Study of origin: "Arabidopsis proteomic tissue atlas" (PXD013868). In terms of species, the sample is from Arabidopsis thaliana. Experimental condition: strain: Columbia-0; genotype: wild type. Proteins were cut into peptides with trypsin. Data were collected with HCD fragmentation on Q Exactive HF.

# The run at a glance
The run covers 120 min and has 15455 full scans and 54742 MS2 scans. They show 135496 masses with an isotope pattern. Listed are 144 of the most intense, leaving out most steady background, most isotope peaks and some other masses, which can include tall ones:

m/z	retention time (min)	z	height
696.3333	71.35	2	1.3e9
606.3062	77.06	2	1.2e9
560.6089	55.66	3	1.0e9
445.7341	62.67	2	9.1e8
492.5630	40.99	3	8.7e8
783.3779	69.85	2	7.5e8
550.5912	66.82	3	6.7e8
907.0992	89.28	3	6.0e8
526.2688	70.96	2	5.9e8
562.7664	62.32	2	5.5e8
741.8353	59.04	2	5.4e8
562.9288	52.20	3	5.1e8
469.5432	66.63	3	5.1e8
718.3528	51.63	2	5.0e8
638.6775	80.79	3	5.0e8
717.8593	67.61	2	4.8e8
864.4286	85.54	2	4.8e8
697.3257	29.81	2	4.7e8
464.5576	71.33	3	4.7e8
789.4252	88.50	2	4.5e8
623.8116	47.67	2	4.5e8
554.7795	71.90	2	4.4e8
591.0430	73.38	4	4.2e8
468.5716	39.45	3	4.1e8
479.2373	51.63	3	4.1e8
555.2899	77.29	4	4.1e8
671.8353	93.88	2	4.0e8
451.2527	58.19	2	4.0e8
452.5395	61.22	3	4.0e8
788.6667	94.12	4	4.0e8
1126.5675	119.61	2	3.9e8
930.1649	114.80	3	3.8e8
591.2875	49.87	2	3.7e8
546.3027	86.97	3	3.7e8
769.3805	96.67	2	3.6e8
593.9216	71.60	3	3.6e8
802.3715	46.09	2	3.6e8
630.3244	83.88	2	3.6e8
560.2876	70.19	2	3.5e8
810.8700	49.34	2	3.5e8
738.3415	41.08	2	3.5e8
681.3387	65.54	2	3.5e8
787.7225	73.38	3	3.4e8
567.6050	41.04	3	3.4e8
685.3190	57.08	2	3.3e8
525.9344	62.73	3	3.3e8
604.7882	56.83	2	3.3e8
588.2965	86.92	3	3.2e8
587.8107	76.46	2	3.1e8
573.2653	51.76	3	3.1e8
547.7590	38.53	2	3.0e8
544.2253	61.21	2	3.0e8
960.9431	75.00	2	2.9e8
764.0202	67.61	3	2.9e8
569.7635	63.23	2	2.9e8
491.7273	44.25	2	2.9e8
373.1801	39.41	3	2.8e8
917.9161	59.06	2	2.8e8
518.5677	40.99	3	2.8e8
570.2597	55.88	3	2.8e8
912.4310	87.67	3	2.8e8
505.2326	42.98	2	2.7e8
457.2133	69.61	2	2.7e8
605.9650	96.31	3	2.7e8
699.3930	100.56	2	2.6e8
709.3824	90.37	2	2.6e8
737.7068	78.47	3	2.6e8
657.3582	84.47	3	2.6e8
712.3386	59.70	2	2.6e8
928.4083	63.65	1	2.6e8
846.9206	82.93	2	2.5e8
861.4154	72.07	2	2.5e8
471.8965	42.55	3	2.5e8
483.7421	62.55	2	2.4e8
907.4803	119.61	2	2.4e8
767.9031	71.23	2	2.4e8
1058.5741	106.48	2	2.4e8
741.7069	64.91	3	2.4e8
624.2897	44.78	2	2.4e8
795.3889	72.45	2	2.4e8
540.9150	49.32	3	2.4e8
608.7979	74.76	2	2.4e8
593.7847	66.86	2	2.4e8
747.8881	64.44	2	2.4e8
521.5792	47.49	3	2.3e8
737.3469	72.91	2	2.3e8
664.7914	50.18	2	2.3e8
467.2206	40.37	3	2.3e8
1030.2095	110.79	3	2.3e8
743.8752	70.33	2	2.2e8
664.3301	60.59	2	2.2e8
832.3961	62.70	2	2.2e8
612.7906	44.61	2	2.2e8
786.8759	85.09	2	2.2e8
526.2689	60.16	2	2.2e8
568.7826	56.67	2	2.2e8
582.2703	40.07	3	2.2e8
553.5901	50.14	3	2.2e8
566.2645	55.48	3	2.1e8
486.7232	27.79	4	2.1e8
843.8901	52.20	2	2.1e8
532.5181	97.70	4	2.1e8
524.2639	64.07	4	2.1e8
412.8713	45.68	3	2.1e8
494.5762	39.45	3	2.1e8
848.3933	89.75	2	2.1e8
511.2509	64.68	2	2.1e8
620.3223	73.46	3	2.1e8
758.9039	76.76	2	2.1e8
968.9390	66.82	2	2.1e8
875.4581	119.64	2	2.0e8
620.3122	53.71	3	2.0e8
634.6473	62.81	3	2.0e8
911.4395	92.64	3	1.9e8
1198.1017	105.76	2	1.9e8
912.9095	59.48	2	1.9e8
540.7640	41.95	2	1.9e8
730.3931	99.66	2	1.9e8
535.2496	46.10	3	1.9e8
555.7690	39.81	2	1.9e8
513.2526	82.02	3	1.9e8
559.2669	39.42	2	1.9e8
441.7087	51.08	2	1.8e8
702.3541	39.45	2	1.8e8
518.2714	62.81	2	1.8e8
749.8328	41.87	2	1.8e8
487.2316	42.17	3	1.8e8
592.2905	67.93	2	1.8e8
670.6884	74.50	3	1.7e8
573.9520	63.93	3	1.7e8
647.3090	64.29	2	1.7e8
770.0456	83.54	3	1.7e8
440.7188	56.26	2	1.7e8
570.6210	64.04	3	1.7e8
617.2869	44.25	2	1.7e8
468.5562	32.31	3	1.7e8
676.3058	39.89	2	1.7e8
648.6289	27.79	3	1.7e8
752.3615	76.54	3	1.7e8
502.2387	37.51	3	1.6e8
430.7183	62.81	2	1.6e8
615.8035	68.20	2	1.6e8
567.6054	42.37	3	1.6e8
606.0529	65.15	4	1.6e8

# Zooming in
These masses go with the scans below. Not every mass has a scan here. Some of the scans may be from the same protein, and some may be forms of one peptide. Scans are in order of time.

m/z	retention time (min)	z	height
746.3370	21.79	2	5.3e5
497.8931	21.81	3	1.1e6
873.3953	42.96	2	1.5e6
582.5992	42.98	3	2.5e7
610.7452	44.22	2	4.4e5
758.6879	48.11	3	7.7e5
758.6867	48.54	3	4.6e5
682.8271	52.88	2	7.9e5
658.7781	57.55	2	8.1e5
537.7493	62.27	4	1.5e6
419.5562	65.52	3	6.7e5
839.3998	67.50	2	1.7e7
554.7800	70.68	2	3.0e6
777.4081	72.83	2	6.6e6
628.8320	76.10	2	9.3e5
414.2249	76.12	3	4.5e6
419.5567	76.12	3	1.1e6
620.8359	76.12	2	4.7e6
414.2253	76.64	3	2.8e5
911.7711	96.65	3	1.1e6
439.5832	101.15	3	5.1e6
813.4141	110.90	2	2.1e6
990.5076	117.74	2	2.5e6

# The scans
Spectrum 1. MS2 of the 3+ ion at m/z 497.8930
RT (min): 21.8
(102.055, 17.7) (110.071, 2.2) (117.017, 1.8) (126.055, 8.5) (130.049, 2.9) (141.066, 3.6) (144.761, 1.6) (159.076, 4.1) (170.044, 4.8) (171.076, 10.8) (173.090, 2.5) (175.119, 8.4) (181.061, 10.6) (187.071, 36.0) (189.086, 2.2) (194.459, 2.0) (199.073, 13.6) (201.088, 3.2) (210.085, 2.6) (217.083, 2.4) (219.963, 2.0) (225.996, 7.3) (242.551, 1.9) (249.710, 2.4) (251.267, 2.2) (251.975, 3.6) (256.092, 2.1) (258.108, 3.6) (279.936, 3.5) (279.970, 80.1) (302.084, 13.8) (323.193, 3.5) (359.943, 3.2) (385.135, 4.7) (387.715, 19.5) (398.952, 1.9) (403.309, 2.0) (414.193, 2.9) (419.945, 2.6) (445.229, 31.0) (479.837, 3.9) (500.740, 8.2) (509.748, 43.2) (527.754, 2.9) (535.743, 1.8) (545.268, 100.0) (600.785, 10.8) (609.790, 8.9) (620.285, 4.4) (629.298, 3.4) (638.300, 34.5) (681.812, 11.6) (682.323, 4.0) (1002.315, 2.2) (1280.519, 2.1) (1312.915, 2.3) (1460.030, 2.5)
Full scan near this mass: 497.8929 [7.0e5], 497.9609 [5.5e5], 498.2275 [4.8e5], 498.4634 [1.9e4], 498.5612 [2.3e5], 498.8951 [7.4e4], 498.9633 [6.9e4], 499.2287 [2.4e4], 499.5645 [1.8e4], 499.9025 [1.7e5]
Assignments:
ion	m/z
y(9)^2	545.27
y(8)^2	509.75
internal-GE	187.07
y(11)^2	638.30
y(7)^2	445.23
y(6)^2	387.72
a(1)	102.06
b(2)-H2O	199.07
y(12)^2	681.81
y(10)-H2O^2	600.79
y(10)^2	609.79
y(1)	175.12
y(8)-H2O^2	500.74
b(4)-H2O	385.14
internal-GE-CO	159.08
internal-GEA	258.11
y(5)^2	323.19
y(11)-H2O^2	629.30
internal-EA	201.09
internal-EA-CO	173.09
b(2)	217.08
a(2)	189.09
b(3)-H2O	256.09
Putative peptide: ESGEAEDENVTRR (very high)
Source protein: Protein S-acyltransferase 8 (PAT08, Q9SB58)

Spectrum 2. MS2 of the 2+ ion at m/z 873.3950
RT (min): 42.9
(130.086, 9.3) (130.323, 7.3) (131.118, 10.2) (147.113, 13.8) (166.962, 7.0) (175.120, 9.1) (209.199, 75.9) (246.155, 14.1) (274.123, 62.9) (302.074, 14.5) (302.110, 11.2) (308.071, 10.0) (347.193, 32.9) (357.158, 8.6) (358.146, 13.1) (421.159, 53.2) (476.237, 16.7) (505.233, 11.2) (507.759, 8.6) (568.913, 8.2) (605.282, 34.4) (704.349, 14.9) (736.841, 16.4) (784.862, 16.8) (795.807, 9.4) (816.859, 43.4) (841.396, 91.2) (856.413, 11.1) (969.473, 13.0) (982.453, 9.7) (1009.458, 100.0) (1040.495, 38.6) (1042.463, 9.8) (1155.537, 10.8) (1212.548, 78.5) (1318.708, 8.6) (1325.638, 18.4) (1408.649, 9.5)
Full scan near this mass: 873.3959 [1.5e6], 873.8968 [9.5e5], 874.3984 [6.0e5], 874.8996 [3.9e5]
Assignments:
ion	m/z
y(7)	841.40
y(11)	1212.55
b(2)	274.12
b(3)	421.16
y(14)^2	816.86
y(9)	1040.50
y(5)	605.28
y(3)	347.19
y(12)	1325.64
y(14)-CH4SO^2	784.86
y(4)	476.24
y(13)^2	736.84
y(6)	704.35
y(1)	147.11
y(8)	969.47
y(10)	1155.54
b(9)	1042.46
y(1)-NH3	130.09
b(3)-CH4SO	357.16
Putative peptide: IC[+57.0215]M[+15.9949]LGDAQHVEEAEK (very high)
Source protein: Large ribosomal subunit protein uL1z (RPL10AA, Q8VZB9) (or a close relative)

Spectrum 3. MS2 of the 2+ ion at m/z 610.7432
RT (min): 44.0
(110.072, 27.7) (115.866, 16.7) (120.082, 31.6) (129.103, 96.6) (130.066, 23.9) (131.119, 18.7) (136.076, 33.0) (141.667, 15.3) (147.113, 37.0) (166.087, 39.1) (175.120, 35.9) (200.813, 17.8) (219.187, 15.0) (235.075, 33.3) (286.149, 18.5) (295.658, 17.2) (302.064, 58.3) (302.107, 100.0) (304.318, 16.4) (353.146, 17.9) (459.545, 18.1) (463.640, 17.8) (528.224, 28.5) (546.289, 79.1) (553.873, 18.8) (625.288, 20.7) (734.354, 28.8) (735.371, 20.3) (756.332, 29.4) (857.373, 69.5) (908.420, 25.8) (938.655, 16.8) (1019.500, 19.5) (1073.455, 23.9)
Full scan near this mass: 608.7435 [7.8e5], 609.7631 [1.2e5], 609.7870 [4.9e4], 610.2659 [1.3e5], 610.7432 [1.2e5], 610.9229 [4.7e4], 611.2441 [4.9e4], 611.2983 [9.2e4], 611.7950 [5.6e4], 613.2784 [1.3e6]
Assignments:
ion	m/z
y(1)-H2O	129.10
y(7)	857.37
y(1)	147.11
b(2)	235.08
imm F	120.08
y(6)	756.33
y(9)-H2O^2	528.22
y(9)	1073.46
y(5)	625.29
Putative peptide: M[+15.9949]SETMDSFEK (very high)
Source protein: ESCRT-related protein CHMP1B (CHMP1B, Q9SSM4) (or a close relative)

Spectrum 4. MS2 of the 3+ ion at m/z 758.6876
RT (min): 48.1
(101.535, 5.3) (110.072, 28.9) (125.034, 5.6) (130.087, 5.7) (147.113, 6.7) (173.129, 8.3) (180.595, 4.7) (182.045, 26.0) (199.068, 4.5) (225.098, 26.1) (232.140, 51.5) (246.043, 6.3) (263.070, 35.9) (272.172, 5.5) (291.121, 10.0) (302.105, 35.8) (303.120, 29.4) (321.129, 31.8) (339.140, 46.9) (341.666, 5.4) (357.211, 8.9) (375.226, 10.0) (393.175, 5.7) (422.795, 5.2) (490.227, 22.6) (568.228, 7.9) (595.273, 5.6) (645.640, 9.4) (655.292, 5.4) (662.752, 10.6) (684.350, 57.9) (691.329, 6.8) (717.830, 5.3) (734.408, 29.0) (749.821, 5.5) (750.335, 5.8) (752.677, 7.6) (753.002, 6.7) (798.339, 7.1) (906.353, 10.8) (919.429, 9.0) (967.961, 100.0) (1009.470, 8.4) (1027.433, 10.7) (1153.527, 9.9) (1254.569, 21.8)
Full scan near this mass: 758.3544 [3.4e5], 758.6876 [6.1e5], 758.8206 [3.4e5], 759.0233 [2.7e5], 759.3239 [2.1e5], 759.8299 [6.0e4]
Assignments:
ion	m/z
y(17)^2	967.96
y(12)^2	684.35
y(2)	232.14
b(3)	339.14
b(3)-H2O	321.13
imm H	110.07
internal-SH	225.10
b(8)	906.35
y(17)^3	645.64
y(16)^2	919.43
precursor-NH3^3	752.68
y(18)^3	691.33
Putative peptide: NSHPPEEDLRYETTVSADGR with an M+1 precursor (low)
Source protein: Protein S-acyltransferase 8 (PAT08, Q9SB58), if the peptide is right

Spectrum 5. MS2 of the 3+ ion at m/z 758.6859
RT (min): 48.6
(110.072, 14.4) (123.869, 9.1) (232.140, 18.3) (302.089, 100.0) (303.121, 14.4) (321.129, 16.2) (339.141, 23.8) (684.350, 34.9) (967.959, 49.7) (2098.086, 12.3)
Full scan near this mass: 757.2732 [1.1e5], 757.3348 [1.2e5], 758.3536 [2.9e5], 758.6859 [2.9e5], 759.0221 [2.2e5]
Assignments:
ion	m/z
y(17)^2	967.96
y(12)^2	684.35
b(3)	339.14
y(2)	232.14
b(3)-H2O	321.13
imm H	110.07
Putative peptide: NSHPPEEDLRYETTVSADGR with an M+1 precursor (low)
Source protein: Protein S-acyltransferase 8 (PAT08, Q9SB58), if the peptide is right

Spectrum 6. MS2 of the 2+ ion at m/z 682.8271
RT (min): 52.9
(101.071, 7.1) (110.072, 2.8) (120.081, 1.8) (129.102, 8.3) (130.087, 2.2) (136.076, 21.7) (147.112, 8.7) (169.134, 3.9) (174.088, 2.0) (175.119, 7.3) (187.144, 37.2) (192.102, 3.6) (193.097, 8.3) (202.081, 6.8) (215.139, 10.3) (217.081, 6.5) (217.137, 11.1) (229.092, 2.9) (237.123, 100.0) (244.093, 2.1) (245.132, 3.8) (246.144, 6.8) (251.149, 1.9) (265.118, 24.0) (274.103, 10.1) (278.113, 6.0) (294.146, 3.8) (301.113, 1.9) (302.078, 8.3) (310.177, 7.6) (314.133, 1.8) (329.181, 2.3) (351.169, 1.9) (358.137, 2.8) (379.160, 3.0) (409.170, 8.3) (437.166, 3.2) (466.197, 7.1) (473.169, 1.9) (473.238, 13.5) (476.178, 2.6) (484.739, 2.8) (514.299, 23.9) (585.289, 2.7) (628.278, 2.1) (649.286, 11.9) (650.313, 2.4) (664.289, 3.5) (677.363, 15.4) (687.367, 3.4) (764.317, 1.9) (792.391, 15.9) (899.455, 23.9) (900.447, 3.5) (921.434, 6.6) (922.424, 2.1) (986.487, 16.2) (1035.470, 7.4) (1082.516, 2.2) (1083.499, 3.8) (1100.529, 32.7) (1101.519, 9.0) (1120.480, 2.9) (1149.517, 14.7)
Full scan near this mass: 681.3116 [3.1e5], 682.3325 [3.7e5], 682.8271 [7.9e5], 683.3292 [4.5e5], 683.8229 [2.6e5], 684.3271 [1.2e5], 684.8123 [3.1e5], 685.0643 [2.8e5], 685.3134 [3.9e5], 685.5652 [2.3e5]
Assignments:
ion	m/z
a(2)	237.12
internal-TI-CO	187.14
y(9)	1100.53
b(2)	265.12
y(7)	899.46
imm Y	136.08
y(8)	986.49
y(3)	473.24
internal-TI	215.14
y(1)	147.11
y(1)-H2O	129.10
y(2)	310.18
b(4)	466.20
internal-NS	202.08
internal-DT	217.08
internal-YN	278.11
y(9)-NH3	1083.50
y(5)	687.37
b(3)	379.16
y(8)-H2O^2	484.74
y(1)-NH3	130.09
y(9)-H2O	1082.52
internal-NS-CO	174.09
a(3)	351.17
internal-PDT	314.13
Putative peptide: TYNSPDTIYYK (high)
Source protein: Histone acetyltransferase GCN5 (HAG1, Q9AR19)

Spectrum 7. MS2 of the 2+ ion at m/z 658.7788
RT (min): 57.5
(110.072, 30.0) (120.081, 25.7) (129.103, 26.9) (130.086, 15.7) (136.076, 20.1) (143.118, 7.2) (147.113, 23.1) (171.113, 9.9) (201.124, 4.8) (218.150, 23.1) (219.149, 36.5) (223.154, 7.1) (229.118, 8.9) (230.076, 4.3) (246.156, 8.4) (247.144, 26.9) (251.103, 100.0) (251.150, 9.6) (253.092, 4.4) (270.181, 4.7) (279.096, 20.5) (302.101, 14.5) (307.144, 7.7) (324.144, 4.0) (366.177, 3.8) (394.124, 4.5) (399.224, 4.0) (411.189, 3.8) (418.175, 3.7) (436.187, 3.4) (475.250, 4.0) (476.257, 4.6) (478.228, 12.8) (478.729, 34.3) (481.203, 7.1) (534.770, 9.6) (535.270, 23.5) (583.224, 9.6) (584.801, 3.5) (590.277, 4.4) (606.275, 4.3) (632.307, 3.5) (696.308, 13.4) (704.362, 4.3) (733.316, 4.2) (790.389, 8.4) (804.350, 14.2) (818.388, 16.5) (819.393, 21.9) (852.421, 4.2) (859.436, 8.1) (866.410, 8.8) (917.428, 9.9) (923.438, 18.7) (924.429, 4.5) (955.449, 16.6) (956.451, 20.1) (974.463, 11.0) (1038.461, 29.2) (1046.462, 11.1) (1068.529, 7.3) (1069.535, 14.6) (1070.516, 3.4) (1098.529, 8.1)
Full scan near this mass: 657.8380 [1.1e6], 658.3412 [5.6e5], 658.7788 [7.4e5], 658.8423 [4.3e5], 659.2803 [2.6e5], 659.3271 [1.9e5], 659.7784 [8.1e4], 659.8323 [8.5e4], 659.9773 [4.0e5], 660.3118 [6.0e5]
Assignments:
ion	m/z
a(2)	251.10
y(9)	1038.46
y(1)-H2O	129.10
y(1)	147.11
b(2)	279.10
imm Y	136.08
y(8)	923.44
y(1)-NH3	130.09
y(5)	696.31
y(9)-CH4SO	974.46
y(4)	583.22
y(7)	866.41
y(8)-CH4SO	859.44
y(2)	307.14
b(3)	394.12
internal-DGG	230.08
y(3)-H2O	418.18
y(5)-CH4SO	632.31
y(3)	436.19
Putative peptide: DYDGGLLM[+15.9949]EC[+57.0215]K (very high)
Source protein: Histone acetyltransferase GCN5 (HAG1, Q9AR19)

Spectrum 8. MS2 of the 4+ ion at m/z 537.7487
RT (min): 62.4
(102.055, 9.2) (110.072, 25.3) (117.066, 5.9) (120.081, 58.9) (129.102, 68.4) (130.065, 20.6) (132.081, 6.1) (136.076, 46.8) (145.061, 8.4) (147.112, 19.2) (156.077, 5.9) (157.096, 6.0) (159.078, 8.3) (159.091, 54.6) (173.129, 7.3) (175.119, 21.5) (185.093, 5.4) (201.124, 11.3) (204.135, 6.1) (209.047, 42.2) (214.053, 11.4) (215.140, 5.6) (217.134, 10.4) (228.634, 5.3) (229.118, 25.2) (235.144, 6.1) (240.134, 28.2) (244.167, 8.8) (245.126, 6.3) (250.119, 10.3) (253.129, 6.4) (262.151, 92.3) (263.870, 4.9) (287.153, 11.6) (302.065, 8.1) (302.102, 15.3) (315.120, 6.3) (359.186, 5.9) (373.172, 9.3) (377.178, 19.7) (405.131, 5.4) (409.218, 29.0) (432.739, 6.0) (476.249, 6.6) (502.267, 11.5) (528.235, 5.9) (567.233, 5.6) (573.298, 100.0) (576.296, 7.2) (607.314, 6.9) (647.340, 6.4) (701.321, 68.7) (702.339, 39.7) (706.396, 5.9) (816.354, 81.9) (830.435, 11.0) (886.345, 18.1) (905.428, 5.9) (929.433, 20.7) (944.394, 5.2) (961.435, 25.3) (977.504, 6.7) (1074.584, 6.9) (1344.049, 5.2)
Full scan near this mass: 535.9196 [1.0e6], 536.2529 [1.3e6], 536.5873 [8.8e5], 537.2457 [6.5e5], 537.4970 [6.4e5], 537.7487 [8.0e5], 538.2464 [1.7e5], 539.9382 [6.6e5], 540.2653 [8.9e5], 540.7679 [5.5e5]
Assignments:
ion	m/z
y(5)	573.30
y(2)	262.15
imm F	120.08
imm W	159.09
y(6)	702.34
imm H	110.07
y(1)	175.12
y(3)	377.18
b(8)	886.35
y(5)^2	287.15
internal-PFKE	502.27
y(7)	830.44
imm E	102.06
y(8)	977.50
y(4)	476.25
y(2)-NH3	245.13
b(5)^2	315.12
b(2)-CH4SO	185.09
Putative peptide: TM[+15.9949]QDHADAWPFKEPVDSR with an M+2 precursor (high)
Source protein: Histone acetyltransferase GCN5 (HAG1, Q9AR19)

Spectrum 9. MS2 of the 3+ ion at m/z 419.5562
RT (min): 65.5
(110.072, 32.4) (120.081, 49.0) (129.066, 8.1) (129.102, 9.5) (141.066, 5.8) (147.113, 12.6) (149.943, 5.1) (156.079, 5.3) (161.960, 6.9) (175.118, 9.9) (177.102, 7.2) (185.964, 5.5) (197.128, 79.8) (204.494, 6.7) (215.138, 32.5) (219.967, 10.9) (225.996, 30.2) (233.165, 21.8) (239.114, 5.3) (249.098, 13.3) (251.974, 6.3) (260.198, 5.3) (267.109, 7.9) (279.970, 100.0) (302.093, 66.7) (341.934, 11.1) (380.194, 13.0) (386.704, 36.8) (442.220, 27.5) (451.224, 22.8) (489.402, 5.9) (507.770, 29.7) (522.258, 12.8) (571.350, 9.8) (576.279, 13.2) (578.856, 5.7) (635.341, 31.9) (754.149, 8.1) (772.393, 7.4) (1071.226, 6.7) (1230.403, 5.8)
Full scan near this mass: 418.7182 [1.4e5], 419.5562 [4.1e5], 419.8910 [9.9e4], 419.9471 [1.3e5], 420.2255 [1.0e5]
Assignments:
ion	m/z
y(6)^2	386.70
a(2)	215.14
imm H	110.07
y(5)	635.34
y(8)^2	507.77
y(7)-H2O^2	442.22
y(7)^2	451.22
internal-LEH	380.19
y(4)	522.26
y(1)	147.11
y(1)-H2O	129.10
y(6)	772.39
y(2)	260.20
Putative peptide: ELLEHIDM[+15.9949]LK (very high)
Source protein: Peptide chain release factor PrfB2, chloroplastic (PRFB2, F4I532)

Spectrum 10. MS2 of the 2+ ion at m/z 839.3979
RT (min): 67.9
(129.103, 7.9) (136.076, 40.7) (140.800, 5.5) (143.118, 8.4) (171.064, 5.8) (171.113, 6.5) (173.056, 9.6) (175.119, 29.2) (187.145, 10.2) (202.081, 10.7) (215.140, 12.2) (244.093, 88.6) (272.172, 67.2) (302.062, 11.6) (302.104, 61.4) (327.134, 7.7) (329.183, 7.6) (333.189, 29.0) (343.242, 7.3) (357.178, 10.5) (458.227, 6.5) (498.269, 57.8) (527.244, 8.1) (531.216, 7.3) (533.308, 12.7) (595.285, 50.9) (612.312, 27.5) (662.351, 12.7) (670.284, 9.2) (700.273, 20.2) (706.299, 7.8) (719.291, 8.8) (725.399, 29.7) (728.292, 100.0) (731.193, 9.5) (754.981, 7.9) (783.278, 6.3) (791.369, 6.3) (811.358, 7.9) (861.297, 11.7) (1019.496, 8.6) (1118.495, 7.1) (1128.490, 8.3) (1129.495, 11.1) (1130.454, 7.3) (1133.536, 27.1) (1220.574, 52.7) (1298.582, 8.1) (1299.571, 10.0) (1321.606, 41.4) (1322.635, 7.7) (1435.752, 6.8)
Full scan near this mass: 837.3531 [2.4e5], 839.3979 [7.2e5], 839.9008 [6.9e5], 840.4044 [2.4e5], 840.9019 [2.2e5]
Assignments:
ion	m/z
b(3)	244.09
y(11)	1220.57
y(12)	1321.61
y(1)	175.12
y(3)	333.19
y(10)	1133.54
y(5)	533.31
y(6)	662.35
b(11)-NH3 iso1	1129.50
b(4)	357.18
b(2)	173.06
y(9)	1019.50
b(11)-NH3	1128.49
b(6)-H2O	527.24
a(4)	329.18
b(5)	458.23
Putative peptide: DGALTSNDELESISAR (very high)
Source protein: Histone acetyltransferase GCN5 (HAG1, Q9AR19)

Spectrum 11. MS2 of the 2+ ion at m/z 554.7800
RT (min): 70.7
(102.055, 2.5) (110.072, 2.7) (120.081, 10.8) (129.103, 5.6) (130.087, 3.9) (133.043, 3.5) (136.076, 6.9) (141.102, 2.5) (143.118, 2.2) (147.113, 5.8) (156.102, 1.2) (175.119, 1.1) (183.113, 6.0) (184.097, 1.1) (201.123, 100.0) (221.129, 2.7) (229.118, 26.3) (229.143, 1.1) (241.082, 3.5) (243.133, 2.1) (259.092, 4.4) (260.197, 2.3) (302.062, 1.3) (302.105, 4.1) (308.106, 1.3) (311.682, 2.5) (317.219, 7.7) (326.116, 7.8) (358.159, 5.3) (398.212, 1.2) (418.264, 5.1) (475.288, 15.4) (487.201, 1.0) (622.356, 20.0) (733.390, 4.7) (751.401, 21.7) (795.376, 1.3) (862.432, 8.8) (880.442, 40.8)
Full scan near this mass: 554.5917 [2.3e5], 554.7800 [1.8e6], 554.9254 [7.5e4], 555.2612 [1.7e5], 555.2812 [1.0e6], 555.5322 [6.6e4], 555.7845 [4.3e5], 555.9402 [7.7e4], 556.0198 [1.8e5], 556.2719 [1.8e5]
Assignments:
ion	m/z
a(2)	201.12
y(8)	880.44
b(2)	229.12
y(7)	751.40
y(6)	622.36
y(5)	475.29
imm F	120.08
y(8)-H2O	862.43
y(3)	317.22
y(1)	147.11
y(1)-H2O	129.10
b(3)	358.16
y(4)	418.26
y(7)-H2O	733.39
internal-EE	259.09
y(1)-NH3	130.09
internal-EE-H2O	241.08
imm E	102.06
y(6)^2	311.68
y(2)	260.20
internal-LE	243.13
y(5)-H2O^2	229.14
b(4)	487.20
Putative peptide: DLEEFGTGLK (very high)
Source protein: BSD domain-containing protein (At1g03350, A0A178W020)

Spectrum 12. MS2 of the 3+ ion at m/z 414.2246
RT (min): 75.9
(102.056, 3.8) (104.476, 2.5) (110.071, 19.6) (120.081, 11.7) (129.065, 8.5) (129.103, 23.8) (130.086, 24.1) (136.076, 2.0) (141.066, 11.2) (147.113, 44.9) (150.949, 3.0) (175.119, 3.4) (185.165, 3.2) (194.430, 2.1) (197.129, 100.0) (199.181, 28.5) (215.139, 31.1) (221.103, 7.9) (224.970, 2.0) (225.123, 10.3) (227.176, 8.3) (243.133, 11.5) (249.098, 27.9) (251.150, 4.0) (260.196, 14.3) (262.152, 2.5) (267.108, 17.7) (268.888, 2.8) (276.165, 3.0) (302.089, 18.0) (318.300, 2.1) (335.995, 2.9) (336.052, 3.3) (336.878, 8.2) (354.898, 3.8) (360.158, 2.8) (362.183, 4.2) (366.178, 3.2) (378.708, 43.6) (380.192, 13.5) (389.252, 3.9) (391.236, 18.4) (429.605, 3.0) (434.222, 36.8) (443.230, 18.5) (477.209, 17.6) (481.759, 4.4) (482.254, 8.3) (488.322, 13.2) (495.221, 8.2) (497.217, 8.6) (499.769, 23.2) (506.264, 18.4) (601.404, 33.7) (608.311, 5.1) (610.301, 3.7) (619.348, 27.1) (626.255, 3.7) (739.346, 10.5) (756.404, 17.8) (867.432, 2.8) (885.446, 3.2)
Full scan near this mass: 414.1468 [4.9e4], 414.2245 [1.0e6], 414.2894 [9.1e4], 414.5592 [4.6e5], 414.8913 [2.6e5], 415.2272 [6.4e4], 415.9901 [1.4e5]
Against scan 9, this peptide measures about 15.99 Da lighter. Shared peaks include that scan's y(1) and y(2). Shifted by that mass, divided by the ion's charge: scan 9's y(4) to 506.26, y(5) to 619.35, y(6) to 756.40, y(6)^2 to 378.71, y(7)^2 to 443.23.
Assignments:
ion	m/z
y(1)	147.11
y(6)^2	378.71
y(7)-H2O^2	434.22
a(2)	215.14
internal-LL-CO	199.18
internal-EH-H2O	249.10
y(5)	619.35
y(1)-NH3	130.09
y(1)-H2O	129.10
y(8)^2	499.77
imm H	110.07
y(7)^2	443.23
y(4)	506.26
y(3)	391.24
y(6)	756.40
internal-EH	267.11
y(2)	260.20
internal-LEH	380.19
b(2)	243.13
b(2)-H2O	225.12
internal-HIDM	497.22
internal-LL	227.18
internal-EHID	495.22
internal-LEH-H2O	362.18
internal-HI	251.15
a(1)	102.06
internal-HID	366.18
y(7)	885.45
internal-IDM	360.16
y(7)-H2O	867.43
Putative peptide: ELLEHIDMLK (very high)
Source protein: Peptide chain release factor PrfB2, chloroplastic (PRFB2, F4I532)

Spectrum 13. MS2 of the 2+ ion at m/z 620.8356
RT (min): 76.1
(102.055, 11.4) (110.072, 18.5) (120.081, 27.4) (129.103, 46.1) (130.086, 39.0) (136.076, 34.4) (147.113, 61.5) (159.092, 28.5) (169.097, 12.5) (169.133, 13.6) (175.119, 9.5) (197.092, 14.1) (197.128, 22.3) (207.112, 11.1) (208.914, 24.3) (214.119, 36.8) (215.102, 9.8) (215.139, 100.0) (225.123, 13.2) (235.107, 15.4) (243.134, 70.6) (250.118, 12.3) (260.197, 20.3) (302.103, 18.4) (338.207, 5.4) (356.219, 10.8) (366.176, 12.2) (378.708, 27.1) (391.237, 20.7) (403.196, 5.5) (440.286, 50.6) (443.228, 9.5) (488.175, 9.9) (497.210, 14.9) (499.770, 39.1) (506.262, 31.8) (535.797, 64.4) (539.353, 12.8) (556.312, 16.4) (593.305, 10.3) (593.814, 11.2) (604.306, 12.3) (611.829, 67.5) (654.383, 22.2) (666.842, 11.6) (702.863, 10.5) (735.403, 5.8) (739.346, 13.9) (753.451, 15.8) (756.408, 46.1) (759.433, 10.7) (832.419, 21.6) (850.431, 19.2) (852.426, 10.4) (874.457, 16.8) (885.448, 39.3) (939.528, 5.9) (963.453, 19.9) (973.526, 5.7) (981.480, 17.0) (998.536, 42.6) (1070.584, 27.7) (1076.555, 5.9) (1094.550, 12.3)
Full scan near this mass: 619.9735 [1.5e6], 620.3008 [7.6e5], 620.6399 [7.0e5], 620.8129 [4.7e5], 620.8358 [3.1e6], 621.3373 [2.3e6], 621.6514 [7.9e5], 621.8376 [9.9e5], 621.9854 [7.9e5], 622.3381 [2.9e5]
Same neutral mass as scan 12, in a different charge state and at about the same time. Shared peaks include scan 12's y(2), y(3), y(4), y(6), y(6)^2, y(7), y(7)^2 and y(8)^2.
Assignments:
ion	m/z
a(2)	215.14
b(2)	243.13
precursor-H2O^2	611.83
y(1)	147.11
y(1)-H2O	129.10
y(6)	756.41
y(8)	998.54
y(7)	885.45
y(8)^2	499.77
y(1)-NH3	130.09
y(4)	506.26
y(6)^2	378.71
b(7)-H2O	832.42
y(3)	391.24
y(2)	260.20
b(8)-H2O	963.45
b(7)	850.43
imm H	110.07
b(8)	981.48
y(9)^2	556.31
b(2)-H2O	225.12
b(9)	1094.55
b(5)-H2O	604.31
internal-HID	366.18
a(1)	102.06
b(3)	356.22
y(7)^2	443.23
b(6)	735.40
b(3)-H2O	338.21
Putative peptide: ELLEHIDMLK (very high)
Source protein: Peptide chain release factor PrfB2, chloroplastic (PRFB2, F4I532)

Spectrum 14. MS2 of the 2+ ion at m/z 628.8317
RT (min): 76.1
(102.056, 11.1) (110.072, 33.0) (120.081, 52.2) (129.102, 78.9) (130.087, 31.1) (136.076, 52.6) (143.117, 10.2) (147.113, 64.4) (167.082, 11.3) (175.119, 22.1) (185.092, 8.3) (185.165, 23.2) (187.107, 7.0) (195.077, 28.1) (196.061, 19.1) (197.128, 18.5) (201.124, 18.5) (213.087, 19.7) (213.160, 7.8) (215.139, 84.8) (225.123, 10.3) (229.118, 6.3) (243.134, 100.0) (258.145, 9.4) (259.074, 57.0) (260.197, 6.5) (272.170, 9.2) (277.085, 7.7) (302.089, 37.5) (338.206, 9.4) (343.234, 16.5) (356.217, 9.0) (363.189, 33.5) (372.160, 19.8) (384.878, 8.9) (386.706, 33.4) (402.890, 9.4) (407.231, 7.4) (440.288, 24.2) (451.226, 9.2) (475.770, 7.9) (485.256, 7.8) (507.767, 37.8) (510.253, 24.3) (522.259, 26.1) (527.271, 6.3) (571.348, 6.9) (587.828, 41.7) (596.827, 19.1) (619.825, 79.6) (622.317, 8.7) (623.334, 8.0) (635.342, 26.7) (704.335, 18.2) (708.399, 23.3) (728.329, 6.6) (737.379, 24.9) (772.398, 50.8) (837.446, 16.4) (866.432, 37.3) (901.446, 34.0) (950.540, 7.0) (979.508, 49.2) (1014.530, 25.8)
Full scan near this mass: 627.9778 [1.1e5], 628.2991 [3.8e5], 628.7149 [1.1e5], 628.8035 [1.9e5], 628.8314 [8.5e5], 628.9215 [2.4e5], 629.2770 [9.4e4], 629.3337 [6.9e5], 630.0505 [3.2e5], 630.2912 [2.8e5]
The same neutral mass as scan 9, at another charge, but 11 min later. Recurring here: that scan's y(1), y(2), y(4), y(5), y(6), y(6)^2, y(7)^2 and y(8)^2.
Assignments:
ion	m/z
b(2)	243.13
a(2)	215.14
precursor-H2O^2	619.83
y(1)-H2O	129.10
y(1)	147.11
y(6)	772.40
y(8)^2	507.77
y(7)	901.45
y(6)^2	386.71
imm H	110.07
y(1)-NH3	130.09
y(5)	635.34
y(4)	522.26
y(8)	1014.53
y(6)-CH4SO	708.40
internal-ID-CO	201.12
y(3)-CH4SO	343.23
y(7)-CH4SO	837.45
a(1)	102.06
b(2)-H2O	225.12
b(3)-H2O	338.21
y(7)^2	451.23
b(3)	356.22
b(5)	622.32
y(8)-CH4SO^2	475.77
b(4)	485.26
y(3)	407.23
y(5)-CH4SO	571.35
y(2)	260.20
internal-ID	229.12
Putative peptide: ELLEHIDM[+15.9949]LK (very high)
Source protein: Peptide chain release factor PrfB2, chloroplastic (PRFB2, F4I532)
Likely co-fragmented peptide: EM[+15.9949]LENLFSEK, charge 2, m/z 628.30; its peaks: b(2) 277.09, y(3) 363.19, y(4) 510.25, y(6) 737.38, y(8) 979.51

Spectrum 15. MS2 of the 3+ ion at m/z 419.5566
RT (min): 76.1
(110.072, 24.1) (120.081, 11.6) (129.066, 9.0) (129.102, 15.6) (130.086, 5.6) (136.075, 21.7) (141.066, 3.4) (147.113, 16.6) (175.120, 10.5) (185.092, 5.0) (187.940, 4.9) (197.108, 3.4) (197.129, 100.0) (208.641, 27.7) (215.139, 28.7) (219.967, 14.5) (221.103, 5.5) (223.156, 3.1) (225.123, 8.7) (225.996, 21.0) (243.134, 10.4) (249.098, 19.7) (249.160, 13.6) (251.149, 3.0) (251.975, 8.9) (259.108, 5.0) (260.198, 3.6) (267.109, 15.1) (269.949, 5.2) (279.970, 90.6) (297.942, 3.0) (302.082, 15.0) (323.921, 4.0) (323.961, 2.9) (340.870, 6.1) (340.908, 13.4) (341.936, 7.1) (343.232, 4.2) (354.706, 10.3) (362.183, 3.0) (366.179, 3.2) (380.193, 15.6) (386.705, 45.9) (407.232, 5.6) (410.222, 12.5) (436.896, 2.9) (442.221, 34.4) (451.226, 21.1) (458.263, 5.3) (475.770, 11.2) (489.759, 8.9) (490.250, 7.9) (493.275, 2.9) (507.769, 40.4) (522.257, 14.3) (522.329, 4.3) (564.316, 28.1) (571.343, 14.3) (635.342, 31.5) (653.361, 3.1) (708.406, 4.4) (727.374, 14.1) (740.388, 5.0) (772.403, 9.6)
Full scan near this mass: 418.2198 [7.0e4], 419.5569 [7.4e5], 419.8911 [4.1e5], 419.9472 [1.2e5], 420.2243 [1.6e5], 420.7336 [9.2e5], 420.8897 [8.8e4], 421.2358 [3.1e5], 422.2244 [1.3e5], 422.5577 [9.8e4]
The same neutral mass as scan 14, in a different charge state and at about the same time. Recurring here: scan 14's y(2), y(3), y(4), y(5), y(6), y(6)^2, y(7)^2 and y(8)^2.
Assignments:
ion	m/z
y(6)^2	386.71
y(8)^2	507.77
y(7)-H2O^2	442.22
y(5)	635.34
a(2)	215.14
y(9)^2	564.32
imm H	110.07
y(7)^2	451.23
y(1)	147.11
internal-LEH	380.19
y(1)-H2O	129.10
y(4)	522.26
y(5)-CH4SO	571.34
y(8)-CH4SO^2	475.77
b(2)	243.13
y(6)-CH4SO^2	354.71
y(6)	772.40
b(2)-H2O	225.12
y(1)-NH3	130.09
y(3)	407.23
y(4)-CH4SO	458.26
y(6)-CH4SO	708.41
y(3)-CH4SO	343.23
y(2)	260.20
internal-HID	366.18
internal-LEH-H2O	362.18
internal-LLEH	493.28
Putative peptide: ELLEHIDM[+15.9949]LK (very high)
Source protein: Peptide chain release factor PrfB2, chloroplastic (PRFB2, F4I532)

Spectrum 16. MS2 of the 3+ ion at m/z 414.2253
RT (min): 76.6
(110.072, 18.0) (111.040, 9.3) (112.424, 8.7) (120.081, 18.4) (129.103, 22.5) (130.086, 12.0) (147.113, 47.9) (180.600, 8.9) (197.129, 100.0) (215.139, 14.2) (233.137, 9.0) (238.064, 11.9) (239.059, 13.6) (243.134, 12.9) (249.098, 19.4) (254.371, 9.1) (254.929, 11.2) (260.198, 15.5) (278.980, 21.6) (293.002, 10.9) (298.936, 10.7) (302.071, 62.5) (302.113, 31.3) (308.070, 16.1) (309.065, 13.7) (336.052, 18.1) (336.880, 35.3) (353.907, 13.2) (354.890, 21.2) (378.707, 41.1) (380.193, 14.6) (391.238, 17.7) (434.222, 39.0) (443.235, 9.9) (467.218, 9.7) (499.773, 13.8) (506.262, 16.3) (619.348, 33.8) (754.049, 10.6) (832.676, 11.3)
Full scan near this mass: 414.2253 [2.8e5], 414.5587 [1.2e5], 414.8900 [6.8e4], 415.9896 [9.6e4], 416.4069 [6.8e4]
Same precursor as scan 12. Shared peaks include that scan's b(2), y(1), y(2), y(3), y(4), y(5), y(6)^2 and y(8)^2.
Assignments:
ion	m/z
y(1)	147.11
y(6)^2	378.71
y(7)-H2O^2	434.22
y(5)	619.35
y(1)-H2O	129.10
imm H	110.07
y(3)	391.24
y(4)	506.26
y(2)	260.20
internal-LEH	380.19
a(2)	215.14
y(8)^2	499.77
b(2)	243.13
y(1)-NH3	130.09
Putative peptide: ELLEHIDMLK (very high)
Source protein: Peptide chain release factor PrfB2, chloroplastic (PRFB2, F4I532)

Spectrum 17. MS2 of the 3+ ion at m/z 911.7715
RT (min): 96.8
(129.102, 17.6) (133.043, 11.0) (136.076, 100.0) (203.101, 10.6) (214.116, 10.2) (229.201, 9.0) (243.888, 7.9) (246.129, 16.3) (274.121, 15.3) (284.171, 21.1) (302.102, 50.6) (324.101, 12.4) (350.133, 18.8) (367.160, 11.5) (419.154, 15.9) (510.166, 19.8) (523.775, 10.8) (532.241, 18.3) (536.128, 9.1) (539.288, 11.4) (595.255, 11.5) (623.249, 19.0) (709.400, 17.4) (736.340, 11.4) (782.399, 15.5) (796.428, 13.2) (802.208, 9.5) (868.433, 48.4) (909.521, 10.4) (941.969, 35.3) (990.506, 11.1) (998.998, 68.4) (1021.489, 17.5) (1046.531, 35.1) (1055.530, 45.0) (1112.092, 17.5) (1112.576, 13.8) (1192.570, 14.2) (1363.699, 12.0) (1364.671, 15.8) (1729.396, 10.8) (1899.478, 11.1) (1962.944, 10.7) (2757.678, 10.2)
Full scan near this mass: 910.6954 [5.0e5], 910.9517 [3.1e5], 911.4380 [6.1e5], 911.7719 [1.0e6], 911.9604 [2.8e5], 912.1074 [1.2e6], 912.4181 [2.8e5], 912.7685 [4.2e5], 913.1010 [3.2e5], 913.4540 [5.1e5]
Assignments: nothing assigned
Putative peptide: not identified

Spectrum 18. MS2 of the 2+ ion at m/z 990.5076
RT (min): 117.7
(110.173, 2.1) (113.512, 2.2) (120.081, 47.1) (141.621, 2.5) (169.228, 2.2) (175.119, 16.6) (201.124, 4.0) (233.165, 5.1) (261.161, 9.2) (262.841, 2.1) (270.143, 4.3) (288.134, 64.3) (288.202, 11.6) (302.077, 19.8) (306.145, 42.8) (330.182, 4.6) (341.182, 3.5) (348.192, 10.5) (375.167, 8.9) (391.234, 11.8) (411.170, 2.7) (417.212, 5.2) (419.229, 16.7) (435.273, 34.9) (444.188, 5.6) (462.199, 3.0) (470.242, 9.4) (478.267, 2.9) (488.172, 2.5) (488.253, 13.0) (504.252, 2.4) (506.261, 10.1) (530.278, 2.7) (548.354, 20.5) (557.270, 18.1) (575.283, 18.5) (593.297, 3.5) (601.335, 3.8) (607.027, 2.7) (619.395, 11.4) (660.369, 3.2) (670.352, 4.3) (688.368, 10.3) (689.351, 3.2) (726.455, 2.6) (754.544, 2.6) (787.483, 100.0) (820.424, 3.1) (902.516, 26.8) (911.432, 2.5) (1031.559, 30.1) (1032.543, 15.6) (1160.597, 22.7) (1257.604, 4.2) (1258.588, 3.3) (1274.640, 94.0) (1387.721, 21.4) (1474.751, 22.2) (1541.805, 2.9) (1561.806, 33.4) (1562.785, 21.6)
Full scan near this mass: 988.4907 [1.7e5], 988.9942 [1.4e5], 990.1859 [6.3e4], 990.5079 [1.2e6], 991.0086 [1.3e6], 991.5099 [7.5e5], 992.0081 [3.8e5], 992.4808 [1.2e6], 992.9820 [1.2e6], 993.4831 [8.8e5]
Assignments:
ion	m/z
y(7)	787.48
y(11)	1274.64
b(3)-H2O	288.13
imm F	120.08
b(3)	306.15
y(3)	435.27
y(14)	1561.81
y(9)	1031.56
y(8)	902.52
y(10)	1160.60
y(13)	1474.75
y(12)	1387.72
y(4)	548.35
b(6)-H2O	575.28
b(4)	419.23
y(1)	175.12
b(5)-H2O	488.25
a(4)	391.23
y(2)	288.20
y(5)	619.40
internal-SFL	348.19
b(7)-H2O	688.37
b(5)	506.26
internal-FL	261.16
internal-FL-CO	233.17
internal-SFL-H2O	330.18
y(11)-NH3	1257.60
internal-LS	201.12
b(6)	593.30
b(8)	820.42
a(5)	478.27
Putative peptide: ASFLSSINEEDPAALFLR (very high)
Source protein: LEAF RUST 10 DISEASE-RESISTANCE LOCUS RECEPTOR-LIKE PROTEIN KINASE-like 1.5 (LRK10L-1.5, F4I3V3)

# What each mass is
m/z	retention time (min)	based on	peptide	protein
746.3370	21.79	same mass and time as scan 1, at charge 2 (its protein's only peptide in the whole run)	ESGEAEDENVTRR	PAT08 (rests on one peptide)
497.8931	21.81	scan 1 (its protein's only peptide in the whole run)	ESGEAEDENVTRR	PAT08 (rests on one peptide)
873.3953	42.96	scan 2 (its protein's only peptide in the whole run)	IC[+57.0215]M[+15.9949]LGDAQHVEEAEK	RPL10AA (or a close relative) (rests on one peptide)
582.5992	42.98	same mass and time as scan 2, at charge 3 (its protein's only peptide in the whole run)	IC[+57.0215]M[+15.9949]LGDAQHVEEAEK	RPL10AA (or a close relative) (rests on one peptide)
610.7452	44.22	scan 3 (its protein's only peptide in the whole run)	M[+15.9949]SETMDSFEK	CHMP1B (or a close relative) (rests on one peptide)
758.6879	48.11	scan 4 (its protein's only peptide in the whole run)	NSHPPEEDLRYETTVSADGR with an M+1 precursor (uncertain)	PAT08, if the peptide is right (rests on one peptide)
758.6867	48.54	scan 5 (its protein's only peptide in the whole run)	NSHPPEEDLRYETTVSADGR with an M+1 precursor (uncertain)	PAT08, if the peptide is right (rests on one peptide)
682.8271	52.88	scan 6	TYNSPDTIYYK	HAG1
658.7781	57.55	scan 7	DYDGGLLM[+15.9949]EC[+57.0215]K	HAG1
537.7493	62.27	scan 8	TM[+15.9949]QDHADAWPFKEPVDSR with an M+2 precursor	HAG1
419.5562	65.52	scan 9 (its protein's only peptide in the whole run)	ELLEHIDM[+15.9949]LK	PRFB2 (rests on one peptide)
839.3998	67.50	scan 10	DGALTSNDELESISAR	HAG1
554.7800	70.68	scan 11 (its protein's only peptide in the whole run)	DLEEFGTGLK	BSD domain-containing protein (A0A178W020) (rests on one peptide)
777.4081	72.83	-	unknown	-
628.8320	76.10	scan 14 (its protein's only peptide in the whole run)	ELLEHIDM[+15.9949]LK	PRFB2 (rests on one peptide)
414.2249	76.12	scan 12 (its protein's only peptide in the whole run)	ELLEHIDMLK	PRFB2 (rests on one peptide)
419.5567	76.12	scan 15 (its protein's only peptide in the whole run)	ELLEHIDM[+15.9949]LK	PRFB2 (rests on one peptide)
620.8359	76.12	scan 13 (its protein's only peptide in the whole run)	ELLEHIDMLK	PRFB2 (rests on one peptide)
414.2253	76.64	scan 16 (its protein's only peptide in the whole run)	ELLEHIDMLK	PRFB2 (rests on one peptide)
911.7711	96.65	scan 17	unknown	-
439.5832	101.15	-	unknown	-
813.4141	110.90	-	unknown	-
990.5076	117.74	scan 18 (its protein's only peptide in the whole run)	ASFLSSINEEDPAALFLR	LRK10L-1.5 (rests on one peptide)

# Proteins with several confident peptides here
- Scans 6, 7, 8 and 10: 4 peptides of Histone acetyltransferase GCN5 (HAG1, Q9AR19). These scans cover residues 71-86, 359-369, 470-487 and 534-544 of its 568 residues.